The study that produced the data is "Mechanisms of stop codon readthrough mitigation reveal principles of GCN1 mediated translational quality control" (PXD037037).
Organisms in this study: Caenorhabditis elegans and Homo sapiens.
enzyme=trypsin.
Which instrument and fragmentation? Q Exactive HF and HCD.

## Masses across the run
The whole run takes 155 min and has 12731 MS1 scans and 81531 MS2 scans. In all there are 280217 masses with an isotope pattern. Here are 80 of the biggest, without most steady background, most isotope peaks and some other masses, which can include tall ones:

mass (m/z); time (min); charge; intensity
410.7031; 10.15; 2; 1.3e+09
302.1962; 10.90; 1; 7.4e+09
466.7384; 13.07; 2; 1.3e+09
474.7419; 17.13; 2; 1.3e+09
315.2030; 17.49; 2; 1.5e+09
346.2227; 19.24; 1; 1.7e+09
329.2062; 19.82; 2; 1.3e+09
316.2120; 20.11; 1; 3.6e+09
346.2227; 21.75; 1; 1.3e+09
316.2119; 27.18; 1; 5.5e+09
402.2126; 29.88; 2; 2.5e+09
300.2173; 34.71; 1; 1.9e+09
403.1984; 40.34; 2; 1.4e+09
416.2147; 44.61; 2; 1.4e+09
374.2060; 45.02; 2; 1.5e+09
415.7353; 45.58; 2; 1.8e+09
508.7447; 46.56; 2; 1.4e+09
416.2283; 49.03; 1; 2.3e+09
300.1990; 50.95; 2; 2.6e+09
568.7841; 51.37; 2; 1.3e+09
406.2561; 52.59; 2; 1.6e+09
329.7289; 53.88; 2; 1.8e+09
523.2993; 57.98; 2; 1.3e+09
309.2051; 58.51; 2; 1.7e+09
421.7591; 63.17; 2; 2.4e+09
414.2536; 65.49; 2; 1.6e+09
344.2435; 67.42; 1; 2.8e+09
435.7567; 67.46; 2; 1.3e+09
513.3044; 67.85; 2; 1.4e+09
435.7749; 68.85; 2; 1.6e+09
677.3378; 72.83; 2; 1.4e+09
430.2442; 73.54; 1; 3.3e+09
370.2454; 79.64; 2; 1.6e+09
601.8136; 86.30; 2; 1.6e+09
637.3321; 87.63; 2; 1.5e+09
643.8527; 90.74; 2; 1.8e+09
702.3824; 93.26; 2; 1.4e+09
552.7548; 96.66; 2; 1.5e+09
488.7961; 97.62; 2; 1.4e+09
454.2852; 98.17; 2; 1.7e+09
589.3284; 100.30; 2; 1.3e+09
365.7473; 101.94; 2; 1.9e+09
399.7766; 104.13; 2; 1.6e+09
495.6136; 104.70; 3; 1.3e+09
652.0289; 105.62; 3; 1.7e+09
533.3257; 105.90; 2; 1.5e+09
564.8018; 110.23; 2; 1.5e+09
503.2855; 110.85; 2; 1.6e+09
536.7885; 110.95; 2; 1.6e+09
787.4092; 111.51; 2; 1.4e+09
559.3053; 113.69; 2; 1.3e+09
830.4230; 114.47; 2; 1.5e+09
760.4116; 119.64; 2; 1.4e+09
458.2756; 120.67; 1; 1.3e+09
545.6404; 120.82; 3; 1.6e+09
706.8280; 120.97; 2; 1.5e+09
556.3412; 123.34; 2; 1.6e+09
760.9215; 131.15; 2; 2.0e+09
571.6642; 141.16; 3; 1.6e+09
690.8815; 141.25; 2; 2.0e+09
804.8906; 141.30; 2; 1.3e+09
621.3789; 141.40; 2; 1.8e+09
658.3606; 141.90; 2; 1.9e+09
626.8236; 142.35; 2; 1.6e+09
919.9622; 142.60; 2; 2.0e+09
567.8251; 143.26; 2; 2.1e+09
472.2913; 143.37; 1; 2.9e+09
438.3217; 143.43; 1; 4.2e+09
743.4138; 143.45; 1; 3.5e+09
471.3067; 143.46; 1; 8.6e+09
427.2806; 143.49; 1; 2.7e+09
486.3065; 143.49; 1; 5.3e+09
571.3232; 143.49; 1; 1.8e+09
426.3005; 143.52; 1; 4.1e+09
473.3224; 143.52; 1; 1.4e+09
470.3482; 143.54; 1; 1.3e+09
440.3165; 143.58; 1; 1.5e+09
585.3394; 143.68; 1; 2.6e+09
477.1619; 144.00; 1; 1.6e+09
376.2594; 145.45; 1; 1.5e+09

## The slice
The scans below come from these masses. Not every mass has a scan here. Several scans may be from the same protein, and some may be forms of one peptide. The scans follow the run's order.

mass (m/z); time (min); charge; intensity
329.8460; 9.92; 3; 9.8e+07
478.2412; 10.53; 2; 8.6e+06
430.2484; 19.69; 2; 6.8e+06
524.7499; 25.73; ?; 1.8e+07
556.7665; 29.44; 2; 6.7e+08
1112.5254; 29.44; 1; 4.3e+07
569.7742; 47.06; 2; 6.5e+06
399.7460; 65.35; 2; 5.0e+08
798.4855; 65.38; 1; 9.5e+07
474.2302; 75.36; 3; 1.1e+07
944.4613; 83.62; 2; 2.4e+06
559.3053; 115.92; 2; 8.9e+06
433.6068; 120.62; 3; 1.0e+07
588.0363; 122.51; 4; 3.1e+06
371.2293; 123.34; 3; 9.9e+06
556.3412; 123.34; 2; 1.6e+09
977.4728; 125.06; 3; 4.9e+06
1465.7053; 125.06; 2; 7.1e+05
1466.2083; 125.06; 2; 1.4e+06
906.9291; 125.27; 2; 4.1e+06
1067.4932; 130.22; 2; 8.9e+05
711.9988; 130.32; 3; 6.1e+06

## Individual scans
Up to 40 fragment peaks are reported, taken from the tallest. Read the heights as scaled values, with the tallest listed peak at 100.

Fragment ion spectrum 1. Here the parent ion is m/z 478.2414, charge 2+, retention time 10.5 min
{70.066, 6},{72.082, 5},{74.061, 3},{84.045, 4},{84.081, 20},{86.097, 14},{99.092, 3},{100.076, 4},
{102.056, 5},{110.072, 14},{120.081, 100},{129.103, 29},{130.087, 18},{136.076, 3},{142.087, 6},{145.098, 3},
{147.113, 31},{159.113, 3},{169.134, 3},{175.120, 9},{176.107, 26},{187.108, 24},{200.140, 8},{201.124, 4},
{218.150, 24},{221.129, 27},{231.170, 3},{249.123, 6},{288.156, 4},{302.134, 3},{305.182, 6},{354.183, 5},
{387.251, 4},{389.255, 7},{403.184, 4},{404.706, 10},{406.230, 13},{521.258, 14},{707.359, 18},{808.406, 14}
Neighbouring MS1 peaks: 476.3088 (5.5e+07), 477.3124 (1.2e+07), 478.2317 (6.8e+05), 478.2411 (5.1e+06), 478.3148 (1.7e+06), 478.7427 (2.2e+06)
What it could be:
  FTK(+58.01)DTSAK (medium)
Interpreted peaks: {"147.113": "y1", "218.150": "y2", "305.182": "y3", "406.230": "y4", "521.258": "y5", "707.359": "y6", "354.183": "y6(2+)", "808.406": "y7", "404.706": "y7(2+)", "249.123": "b2", "129.103": "y1-18", "130.087": "y1-17", "200.140": "y2-18", "201.124": "y2-17", "288.156": "y3-17", "221.129": "a2", "302.134": "int K(+58.01)D", "403.184": "int TK(+58.01)D", "74.061": "immonium T", "84.081": "immonium K-17", "120.081": "immonium F"}

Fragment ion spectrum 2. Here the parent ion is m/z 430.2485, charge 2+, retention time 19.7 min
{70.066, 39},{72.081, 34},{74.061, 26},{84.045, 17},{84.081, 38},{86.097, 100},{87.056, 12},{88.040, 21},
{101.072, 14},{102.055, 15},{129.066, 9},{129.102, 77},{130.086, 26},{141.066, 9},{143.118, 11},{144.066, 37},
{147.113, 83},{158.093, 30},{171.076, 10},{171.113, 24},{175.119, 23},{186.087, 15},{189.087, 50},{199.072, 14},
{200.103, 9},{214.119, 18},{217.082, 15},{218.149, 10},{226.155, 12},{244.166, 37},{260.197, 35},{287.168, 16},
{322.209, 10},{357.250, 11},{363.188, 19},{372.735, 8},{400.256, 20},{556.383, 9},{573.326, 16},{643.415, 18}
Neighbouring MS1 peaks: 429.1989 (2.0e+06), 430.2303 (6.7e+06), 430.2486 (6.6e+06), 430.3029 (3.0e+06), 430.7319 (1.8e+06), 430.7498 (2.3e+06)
What it could be:
  DTSAKLPK (high)
Interpreted peaks: {"147.113": "y1", "244.166": "y2", "357.250": "y3", "556.383": "y5", "643.415": "y6", "322.209": "y6(2+)", "372.735": "y7(2+)", "217.082": "b2", "129.102": "y1-18", "130.086": "y1-17", "226.155": "y2-18", "199.072": "b2-18", "88.040": "a1", "189.087": "a2", "400.256": "int SAKL", "70.066": "immonium P", "74.061": "immonium T", "84.081": "immonium K-17", "86.097": "immonium L/I"}

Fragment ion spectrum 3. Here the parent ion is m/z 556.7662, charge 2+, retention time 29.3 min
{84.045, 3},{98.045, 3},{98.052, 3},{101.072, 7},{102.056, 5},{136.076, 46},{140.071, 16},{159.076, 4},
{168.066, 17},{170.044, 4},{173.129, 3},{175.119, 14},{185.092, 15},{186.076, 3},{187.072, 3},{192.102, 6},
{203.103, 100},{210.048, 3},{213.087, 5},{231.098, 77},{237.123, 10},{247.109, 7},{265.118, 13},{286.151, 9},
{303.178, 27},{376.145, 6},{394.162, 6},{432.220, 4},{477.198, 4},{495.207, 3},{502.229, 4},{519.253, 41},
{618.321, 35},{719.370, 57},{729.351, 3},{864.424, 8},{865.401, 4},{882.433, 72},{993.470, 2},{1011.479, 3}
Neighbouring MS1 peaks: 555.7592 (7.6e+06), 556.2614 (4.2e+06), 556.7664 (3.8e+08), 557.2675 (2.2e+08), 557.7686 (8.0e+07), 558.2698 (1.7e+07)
What it could be:
  TEYTVSEQR (high)
Interpreted peaks: {"175.119": "y1", "303.178": "y2", "432.220": "y3", "519.253": "y4", "618.321": "y5", "719.370": "y6", "882.433": "y7", "1011.479": "y8", "231.098": "b2", "394.162": "b3", "495.207": "b4", "286.151": "y2-17", "502.229": "y4-17", "864.424": "y7-18", "865.401": "y7-17", "993.470": "y8-18", "213.087": "b2-18", "477.198": "b4-18", "203.103": "a2", "237.123": "int YT-28", "247.109": "int YT-18", "265.118": "int YT", "84.045": "immonium E-18", "101.072": "immonium Q", "102.056": "immonium E", "136.076": "immonium Y"}

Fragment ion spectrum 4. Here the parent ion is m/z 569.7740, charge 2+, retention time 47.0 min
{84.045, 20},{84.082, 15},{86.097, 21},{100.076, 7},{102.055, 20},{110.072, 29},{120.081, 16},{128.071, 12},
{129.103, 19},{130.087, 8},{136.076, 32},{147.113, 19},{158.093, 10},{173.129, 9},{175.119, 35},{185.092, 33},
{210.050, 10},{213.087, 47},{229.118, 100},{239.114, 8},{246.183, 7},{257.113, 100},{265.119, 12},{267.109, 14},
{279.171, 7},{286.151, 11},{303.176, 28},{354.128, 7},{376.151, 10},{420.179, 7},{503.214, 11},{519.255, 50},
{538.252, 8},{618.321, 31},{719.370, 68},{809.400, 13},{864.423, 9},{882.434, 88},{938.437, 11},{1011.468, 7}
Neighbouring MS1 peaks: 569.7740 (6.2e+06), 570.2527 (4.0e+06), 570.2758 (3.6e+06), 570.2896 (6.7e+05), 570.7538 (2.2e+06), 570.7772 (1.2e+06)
Against scan 3, this peptide measures about 26.02 Da heavier. The peaks in common include that scan's y1, y2, y4, y5, y6, y7 and y8. Moved by the same mass: scan 3's b2 to 257.113, b3 to 420.179.
What it could be:
  (+26.02)-TEYTVSEQR (medium)
Interpreted peaks: {"175.119": "y1", "303.176": "y2", "519.255": "y4", "618.321": "y5", "719.370": "y6", "882.434": "y7", "1011.468": "y8", "128.071": "b1", "257.113": "b2", "420.179": "b3", "158.093": "y1-17", "286.151": "y2-17", "864.423": "y7-18", "503.214": "b4-18", "100.076": "a1", "229.118": "a2", "265.119": "int YT", "84.045": "immonium E-18", "102.055": "immonium E", "136.076": "immonium Y"}

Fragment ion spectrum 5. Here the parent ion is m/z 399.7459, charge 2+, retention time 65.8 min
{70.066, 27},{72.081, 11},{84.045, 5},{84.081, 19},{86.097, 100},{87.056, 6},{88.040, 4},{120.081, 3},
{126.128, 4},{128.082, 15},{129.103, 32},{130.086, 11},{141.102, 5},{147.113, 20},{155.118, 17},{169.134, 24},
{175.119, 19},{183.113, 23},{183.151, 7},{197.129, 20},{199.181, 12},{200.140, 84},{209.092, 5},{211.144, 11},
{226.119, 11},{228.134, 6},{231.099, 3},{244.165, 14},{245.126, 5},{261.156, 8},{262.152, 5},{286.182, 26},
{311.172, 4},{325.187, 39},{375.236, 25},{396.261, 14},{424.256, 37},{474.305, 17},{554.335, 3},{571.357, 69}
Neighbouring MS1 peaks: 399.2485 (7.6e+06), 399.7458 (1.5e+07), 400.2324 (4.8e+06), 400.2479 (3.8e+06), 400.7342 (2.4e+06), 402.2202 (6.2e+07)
What it could be:
  NLPVISR (high)
Interpreted peaks: {"175.119": "y1", "262.152": "y2", "375.236": "y3", "474.305": "y4", "571.357": "y5", "286.182": "y5(2+)", "228.134": "b2", "325.187": "b3", "424.256": "b4", "245.126": "y2-17", "554.335": "y5-17", "87.056": "a1", "200.140": "a2", "396.261": "a4", "169.134": "int PV-28", "183.151": "int LP-28", "197.129": "int PV", "211.144": "int LP", "70.066": "immonium P", "72.081": "immonium V", "86.097": "immonium L/I"}

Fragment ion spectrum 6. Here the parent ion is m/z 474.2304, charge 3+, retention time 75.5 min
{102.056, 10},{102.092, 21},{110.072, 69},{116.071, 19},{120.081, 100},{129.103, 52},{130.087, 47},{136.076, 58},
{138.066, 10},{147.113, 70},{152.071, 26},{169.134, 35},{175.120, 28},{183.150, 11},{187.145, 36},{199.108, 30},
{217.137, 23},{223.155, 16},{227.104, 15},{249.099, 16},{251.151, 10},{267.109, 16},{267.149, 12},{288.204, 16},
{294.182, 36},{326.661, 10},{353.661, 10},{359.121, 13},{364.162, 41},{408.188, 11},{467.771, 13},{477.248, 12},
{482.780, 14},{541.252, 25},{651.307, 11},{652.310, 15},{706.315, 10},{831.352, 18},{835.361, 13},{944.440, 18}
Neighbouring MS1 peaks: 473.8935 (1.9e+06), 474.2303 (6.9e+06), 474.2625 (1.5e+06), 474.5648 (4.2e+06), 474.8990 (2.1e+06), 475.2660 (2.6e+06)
What it could be: no confident match

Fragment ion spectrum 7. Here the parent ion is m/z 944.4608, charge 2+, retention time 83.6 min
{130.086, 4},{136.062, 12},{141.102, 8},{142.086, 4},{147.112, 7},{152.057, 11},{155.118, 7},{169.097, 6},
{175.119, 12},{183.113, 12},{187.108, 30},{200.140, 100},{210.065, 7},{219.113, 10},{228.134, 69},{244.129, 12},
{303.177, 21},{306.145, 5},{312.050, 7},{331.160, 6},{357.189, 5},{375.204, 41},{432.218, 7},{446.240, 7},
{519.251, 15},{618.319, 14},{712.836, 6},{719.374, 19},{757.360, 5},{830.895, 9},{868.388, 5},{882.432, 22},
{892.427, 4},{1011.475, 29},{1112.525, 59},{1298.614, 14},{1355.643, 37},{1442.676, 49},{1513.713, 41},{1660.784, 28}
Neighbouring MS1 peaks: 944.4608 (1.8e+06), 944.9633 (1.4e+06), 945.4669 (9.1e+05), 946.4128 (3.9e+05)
Compared with scan 3, this peptide measures about 775.39 Da heavier. The peaks in common include scan 3's y1, y2, y3, y4, y5, y6, y7 and y8.
What it could be:
  NIFASGK(+58.01)TEYTVSEQR (medium)
Interpreted peaks: {"175.119": "y1", "303.177": "y2", "432.218": "y3", "519.251": "y4", "618.319": "y5", "719.374": "y6", "882.432": "y7", "1011.475": "y8", "1112.525": "y9", "1298.614": "y10", "1355.643": "y11", "1442.676": "y12", "1513.713": "y13", "757.360": "y13(2+)", "1660.784": "y14", "830.895": "y14(2+)", "228.134": "b2", "375.204": "b3", "446.240": "b4", "712.836": "y12-18(2+)", "357.189": "b3-18", "200.140": "a2", "169.097": "int VS-18", "187.108": "int VS", "219.113": "int FA", "244.129": "int GK(+58.01)", "306.145": "int FAS", "331.160": "int SGK(+58.01)"}

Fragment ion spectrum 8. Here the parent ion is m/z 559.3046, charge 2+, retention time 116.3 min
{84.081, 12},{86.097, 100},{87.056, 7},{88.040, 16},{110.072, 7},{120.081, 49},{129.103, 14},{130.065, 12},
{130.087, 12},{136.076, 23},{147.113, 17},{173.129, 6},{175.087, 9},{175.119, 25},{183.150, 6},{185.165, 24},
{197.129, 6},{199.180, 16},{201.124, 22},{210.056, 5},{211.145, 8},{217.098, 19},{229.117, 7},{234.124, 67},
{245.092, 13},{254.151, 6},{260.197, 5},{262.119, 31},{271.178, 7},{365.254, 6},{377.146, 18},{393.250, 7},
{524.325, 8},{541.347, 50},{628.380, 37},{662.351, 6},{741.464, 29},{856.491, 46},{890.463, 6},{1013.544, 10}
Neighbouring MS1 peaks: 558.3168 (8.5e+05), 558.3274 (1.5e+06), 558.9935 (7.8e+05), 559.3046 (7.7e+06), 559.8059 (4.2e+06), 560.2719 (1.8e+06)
What it could be:
  NFDLSPGVLR (high)
Interpreted peaks: {"175.119": "y1", "541.347": "y5", "271.178": "y5(2+)", "628.380": "y6", "741.464": "y7", "856.491": "y8", "262.119": "b2", "377.146": "b3", "524.325": "y5-17", "245.092": "b2-17", "87.056": "a1", "234.124": "a2", "173.129": "int LS-28", "201.124": "int LS", "229.117": "int DL", "254.151": "int PGV", "86.097": "immonium L/I", "88.040": "immonium D", "120.081": "immonium F"}

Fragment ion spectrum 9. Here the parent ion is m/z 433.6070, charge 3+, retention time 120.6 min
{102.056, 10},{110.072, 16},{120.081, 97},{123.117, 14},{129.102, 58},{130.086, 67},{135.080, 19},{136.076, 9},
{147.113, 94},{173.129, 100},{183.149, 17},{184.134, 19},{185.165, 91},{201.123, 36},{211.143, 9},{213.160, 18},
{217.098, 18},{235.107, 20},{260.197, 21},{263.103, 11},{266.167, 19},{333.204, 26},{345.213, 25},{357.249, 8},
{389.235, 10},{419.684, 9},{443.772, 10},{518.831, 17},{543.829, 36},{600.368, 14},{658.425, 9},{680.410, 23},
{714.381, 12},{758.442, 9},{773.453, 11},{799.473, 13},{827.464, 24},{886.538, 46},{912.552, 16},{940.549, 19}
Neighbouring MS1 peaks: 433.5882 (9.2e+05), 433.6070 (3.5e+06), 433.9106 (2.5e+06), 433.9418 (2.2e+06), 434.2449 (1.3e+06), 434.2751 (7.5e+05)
What it could be:
  VLSILDRELLK (high)
Interpreted peaks: {"147.113": "y1", "260.197": "y2", "658.425": "y5", "773.453": "y6", "886.538": "y7", "443.772": "y7(2+)", "543.829": "y9(2+)", "600.368": "y10(2+)", "213.160": "b2", "129.102": "y1-18", "130.086": "y1-17", "185.165": "a2", "102.056": "immonium E"}

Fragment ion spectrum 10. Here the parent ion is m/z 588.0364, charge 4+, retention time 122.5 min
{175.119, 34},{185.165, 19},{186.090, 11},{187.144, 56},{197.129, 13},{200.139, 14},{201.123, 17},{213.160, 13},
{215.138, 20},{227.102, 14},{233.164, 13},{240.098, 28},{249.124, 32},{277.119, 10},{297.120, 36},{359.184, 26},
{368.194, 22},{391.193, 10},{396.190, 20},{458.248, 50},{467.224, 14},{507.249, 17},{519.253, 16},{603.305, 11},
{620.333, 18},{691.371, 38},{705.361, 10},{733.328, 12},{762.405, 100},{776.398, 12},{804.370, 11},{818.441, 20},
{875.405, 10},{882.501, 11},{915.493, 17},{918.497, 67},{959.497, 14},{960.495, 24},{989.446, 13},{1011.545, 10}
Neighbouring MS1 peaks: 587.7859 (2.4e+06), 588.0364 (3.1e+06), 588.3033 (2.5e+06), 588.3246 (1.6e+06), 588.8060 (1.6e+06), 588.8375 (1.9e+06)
What it could be:
  FELDRIDGIVHNAAM(+15.99)MQSER picked at isotope +1 (low)
  FELDRIDGIVHNAAMM(+15.99)QSER picked at isotope +1 (low)
Interpreted peaks (best match): {"175.119": "y1", "391.193": "y3", "519.253": "y4", "277.119": "b2", "705.361": "b12(2+)", "776.398": "b14(2+)", "733.328": "y6-64", "804.370": "y7-64", "875.405": "y8-64", "989.446": "y9-64", "249.124": "a2"}

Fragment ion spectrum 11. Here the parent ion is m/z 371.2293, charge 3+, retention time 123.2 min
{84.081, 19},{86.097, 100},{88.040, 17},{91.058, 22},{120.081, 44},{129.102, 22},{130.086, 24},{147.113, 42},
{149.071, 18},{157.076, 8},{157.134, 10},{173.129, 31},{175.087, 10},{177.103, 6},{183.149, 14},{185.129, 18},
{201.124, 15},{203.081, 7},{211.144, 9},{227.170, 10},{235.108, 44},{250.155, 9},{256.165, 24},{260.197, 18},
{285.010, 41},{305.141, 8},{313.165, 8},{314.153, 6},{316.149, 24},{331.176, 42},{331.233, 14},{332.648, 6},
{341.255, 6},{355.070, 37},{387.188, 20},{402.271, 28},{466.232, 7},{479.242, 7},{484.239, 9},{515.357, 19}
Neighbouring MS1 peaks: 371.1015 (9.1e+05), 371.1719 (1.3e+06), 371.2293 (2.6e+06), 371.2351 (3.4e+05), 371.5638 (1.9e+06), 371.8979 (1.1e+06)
What it could be:
  TVDAPILAAIK (high)
Interpreted peaks: {"147.113": "y1", "260.197": "y2", "331.233": "y3", "402.271": "y4", "515.357": "y5", "201.124": "b2", "316.149": "b3", "387.188": "b4", "484.239": "b5", "129.102": "y1-18", "130.086": "y1-17", "466.232": "b5-18", "173.129": "a2", "157.134": "int LA-28", "183.149": "int PI-28", "185.129": "int LA", "211.144": "int PI", "256.165": "int LAA", "84.081": "immonium K-17", "86.097": "immonium L/I", "88.040": "immonium D"}

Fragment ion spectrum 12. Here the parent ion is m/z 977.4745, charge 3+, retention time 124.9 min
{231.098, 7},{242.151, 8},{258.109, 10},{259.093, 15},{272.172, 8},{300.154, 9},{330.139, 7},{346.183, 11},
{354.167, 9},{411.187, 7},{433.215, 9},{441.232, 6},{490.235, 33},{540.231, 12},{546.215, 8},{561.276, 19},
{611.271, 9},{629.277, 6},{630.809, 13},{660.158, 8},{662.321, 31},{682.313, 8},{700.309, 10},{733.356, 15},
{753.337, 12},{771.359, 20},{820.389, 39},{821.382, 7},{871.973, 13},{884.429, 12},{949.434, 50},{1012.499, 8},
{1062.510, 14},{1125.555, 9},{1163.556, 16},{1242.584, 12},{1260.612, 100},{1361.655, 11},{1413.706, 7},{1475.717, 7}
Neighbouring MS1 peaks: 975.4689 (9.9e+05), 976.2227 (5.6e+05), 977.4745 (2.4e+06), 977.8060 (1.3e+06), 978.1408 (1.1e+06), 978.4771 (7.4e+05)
What it could be:
  EELGEAAAIQISENNTPTIESATAGSGGGR (high)
Interpreted peaks: {"346.183": "y4", "433.215": "y5", "490.235": "y6", "561.276": "y7", "662.321": "y8", "733.356": "y9", "820.389": "y10", "949.434": "y11", "1062.510": "y12", "1163.556": "y13", "1260.612": "y14", "630.809": "y14(2+)", "1361.655": "y15", "1475.717": "y16", "259.093": "b2", "629.277": "b6", "700.309": "b7", "771.359": "b8", "884.429": "b9", "1012.499": "b10", "1242.584": "y14-18", "354.167": "b3-18", "411.187": "b4-18", "540.231": "b5-18", "611.271": "b6-18", "682.313": "b7-18", "753.337": "b8-18", "231.098": "a2", "242.151": "int IQ", "258.109": "int GEA", "300.154": "int ELG", "330.139": "int NNT", "441.232": "int PTIE"}

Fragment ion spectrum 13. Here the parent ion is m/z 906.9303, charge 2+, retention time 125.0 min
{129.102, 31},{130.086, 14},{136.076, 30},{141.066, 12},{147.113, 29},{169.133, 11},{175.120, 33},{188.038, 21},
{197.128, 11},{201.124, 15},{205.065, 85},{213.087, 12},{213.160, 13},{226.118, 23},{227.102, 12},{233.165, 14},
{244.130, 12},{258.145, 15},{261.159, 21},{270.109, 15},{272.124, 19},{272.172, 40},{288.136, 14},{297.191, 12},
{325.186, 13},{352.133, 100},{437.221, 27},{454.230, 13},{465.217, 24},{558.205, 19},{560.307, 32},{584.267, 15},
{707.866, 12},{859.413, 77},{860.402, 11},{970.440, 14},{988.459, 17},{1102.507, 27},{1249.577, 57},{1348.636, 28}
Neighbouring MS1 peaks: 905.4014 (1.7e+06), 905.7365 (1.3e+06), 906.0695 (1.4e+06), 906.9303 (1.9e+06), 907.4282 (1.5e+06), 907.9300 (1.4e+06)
What it could be:
  GM(+15.99)FLVFNEPSDGNIEK (high)
Interpreted peaks: {"147.113": "y1", "560.307": "y5", "859.413": "y8", "988.459": "y9", "1102.507": "y10", "1249.577": "y11", "1348.636": "y12", "205.065": "b2", "352.133": "b3", "465.217": "b4", "129.102": "y1-18", "130.086": "y1-17", "258.145": "y2-18", "970.440": "y9-18", "141.066": "b2-64", "288.136": "b3-64", "437.221": "a4", "213.160": "int LV", "227.102": "int EP", "233.165": "int FL-28", "261.159": "int FL", "584.267": "int PSDGNI"}

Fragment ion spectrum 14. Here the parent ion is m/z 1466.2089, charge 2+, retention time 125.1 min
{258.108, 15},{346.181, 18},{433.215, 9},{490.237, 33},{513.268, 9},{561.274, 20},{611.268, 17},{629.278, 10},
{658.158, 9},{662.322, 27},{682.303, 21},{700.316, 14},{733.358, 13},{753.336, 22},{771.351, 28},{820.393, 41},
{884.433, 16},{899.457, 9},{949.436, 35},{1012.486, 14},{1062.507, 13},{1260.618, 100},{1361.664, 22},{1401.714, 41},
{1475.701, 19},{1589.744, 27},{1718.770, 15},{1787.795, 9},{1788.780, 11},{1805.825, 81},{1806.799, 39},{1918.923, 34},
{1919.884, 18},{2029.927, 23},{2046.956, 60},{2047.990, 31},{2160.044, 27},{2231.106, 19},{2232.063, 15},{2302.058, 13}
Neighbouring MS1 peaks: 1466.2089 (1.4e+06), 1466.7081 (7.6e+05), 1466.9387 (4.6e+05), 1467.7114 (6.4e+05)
What it could be:
  EELGEAAAIQISENNTPTIESATAGSGGGR picked at isotope +1 (high)
Interpreted peaks: {"346.181": "y4", "433.215": "y5", "490.237": "y6", "561.274": "y7", "662.322": "y8", "733.358": "y9", "820.393": "y10", "949.436": "y11", "1062.507": "y12", "1260.618": "y14", "1361.664": "y15", "1475.701": "y16", "1589.744": "y17", "1718.770": "y18", "1805.825": "y19", "1918.923": "y20", "2046.956": "y21", "2160.044": "y22", "2231.106": "y23", "629.278": "b6", "700.316": "b7", "771.351": "b8", "884.433": "b9", "1012.486": "b10", "1787.795": "y19-18", "1788.780": "y19-17", "2029.927": "y21-17", "611.268": "b6-18", "682.303": "b7-18", "753.336": "b8-18", "258.108": "int GEA"}

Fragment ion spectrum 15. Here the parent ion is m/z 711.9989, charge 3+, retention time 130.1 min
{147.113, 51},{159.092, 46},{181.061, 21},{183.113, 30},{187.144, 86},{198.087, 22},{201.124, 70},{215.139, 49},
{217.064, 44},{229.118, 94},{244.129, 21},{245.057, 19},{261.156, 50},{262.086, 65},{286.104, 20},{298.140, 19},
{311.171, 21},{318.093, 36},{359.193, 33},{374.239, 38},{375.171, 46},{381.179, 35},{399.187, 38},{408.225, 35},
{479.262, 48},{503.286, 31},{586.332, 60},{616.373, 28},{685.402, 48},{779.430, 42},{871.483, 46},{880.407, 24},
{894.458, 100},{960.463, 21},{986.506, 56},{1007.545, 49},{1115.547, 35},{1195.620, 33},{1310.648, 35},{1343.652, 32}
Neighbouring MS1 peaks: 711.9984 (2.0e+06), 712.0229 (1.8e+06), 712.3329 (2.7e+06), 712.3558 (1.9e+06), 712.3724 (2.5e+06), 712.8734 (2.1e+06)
What it could be:
  M(+15.99)NLSDDVDLEDWVARPDK (high)
Interpreted peaks: {"147.113": "y1", "359.193": "y3", "586.332": "y5", "685.402": "y6", "871.483": "y7", "986.506": "y8", "1115.547": "y9", "1343.652": "y11", "880.407": "y15(2+)", "262.086": "b2", "375.171": "b3", "244.129": "y2-18", "198.087": "b2-64", "245.057": "b2-17", "311.171": "b3-64", "318.093": "int SDD", "159.092": "immonium W"}
Probable co-eluting peptide: IDSTIDYLENLK/2 at m/z 712.37, with b2 229.118, y3 374.239, y4 503.286, y6 779.430, y7 894.458, y8 1007.545, y10 1195.620, y11 1310.648

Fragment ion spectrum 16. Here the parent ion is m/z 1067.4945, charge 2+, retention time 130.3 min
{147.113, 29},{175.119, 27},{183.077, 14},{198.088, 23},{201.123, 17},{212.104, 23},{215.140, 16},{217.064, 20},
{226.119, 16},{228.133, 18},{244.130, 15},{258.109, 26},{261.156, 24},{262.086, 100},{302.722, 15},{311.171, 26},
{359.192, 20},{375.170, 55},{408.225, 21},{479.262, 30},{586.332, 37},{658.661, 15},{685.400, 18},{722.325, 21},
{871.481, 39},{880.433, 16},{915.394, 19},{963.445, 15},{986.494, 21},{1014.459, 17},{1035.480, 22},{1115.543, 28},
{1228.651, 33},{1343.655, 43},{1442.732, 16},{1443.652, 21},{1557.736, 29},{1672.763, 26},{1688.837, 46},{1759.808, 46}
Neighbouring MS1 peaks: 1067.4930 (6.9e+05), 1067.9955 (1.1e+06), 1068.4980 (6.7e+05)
The same neutral mass as scan 15, in a different charge state and at about the same time. Shared peaks include scan 15's y1, y3, y5, y6, y7, y8, y9 and y11.
What it could be:
  M(+15.99)NLSDDVDLEDWVARPDK (high)
Interpreted peaks: {"147.113": "y1", "359.192": "y3", "586.332": "y5", "685.400": "y6", "871.481": "y7", "986.494": "y8", "1115.543": "y9", "1228.651": "y10", "1343.655": "y11", "1442.732": "y12", "1557.736": "y13", "1672.763": "y14", "1759.808": "y15", "262.086": "b2", "375.170": "b3", "244.130": "y2-18", "198.088": "b2-64", "311.171": "b3-64", "201.123": "int LS", "228.133": "int NL"}

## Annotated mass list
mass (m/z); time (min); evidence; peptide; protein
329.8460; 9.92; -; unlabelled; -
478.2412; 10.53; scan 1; FTK(+58.01)DTSAK (uncertain); rpl-6, if the peptide is right
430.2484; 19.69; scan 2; DTSAKLPK; rpl-6
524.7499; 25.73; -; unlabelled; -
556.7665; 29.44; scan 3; TEYTVSEQR; rpl-6
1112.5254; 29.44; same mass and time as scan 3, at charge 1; TEYTVSEQR; rpl-6
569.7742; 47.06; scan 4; (+26.02)-TEYTVSEQR (uncertain); rpl-6, if the peptide is right
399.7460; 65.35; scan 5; NLPVISR; rpl-6
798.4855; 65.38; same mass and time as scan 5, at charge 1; NLPVISR; rpl-6
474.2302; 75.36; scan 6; unlabelled; -
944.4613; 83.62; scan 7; NIFASGK(+58.01)TEYTVSEQR (uncertain); rpl-6, if the peptide is right
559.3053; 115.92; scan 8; NFDLSPGVLR; rpl-6
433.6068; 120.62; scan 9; VLSILDRELLK; rpt-3
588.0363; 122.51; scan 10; FELDRIDGIVHNAAM(+15.99)MQSER picked at isotope +1 (site uncertain); dhs-24
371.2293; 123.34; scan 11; TVDAPILAAIK; rpl-6
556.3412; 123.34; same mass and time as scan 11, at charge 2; TVDAPILAAIK; rpl-6
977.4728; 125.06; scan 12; EELGEAAAIQISENNTPTIESATAGSGGGR; dhs-24
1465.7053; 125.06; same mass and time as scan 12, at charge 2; EELGEAAAIQISENNTPTIESATAGSGGGR; dhs-24
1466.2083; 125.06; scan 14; EELGEAAAIQISENNTPTIESATAGSGGGR picked at isotope +1; dhs-24
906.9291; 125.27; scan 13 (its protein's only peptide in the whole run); GM(+15.99)FLVFNEPSDGNIEK; Uncharacterized protein (Q09EE6) (rests on one peptide)
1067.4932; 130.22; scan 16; M(+15.99)NLSDDVDLEDWVARPDK; rpt-3
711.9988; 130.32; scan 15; M(+15.99)NLSDDVDLEDWVARPDK; rpt-3

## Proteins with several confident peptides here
- Scans 2, 3, 5, 8 and 11: 5 peptides of Large ribosomal subunit protein eL6 (rpl-6, P47991). These scans cover residues 6-22, 42-49, 164-172 and 178-188 of its 217 residues. Scans 1, 4 and 7 may belong here too.
- Scans 9, 15 and 16: 2 peptides of Probable 26S proteasome regulatory subunit 6B (rpt-3, P46502). These scans cover residues 111-121 and 348-365 of its 414 residues.
- Scans 10, 12 and 14: 2 peptides of Retinol dehydrogenase 13 (dhs-24, Q9U1Y6). These scans cover residues 126-145 and 347-376 of its 384 residues.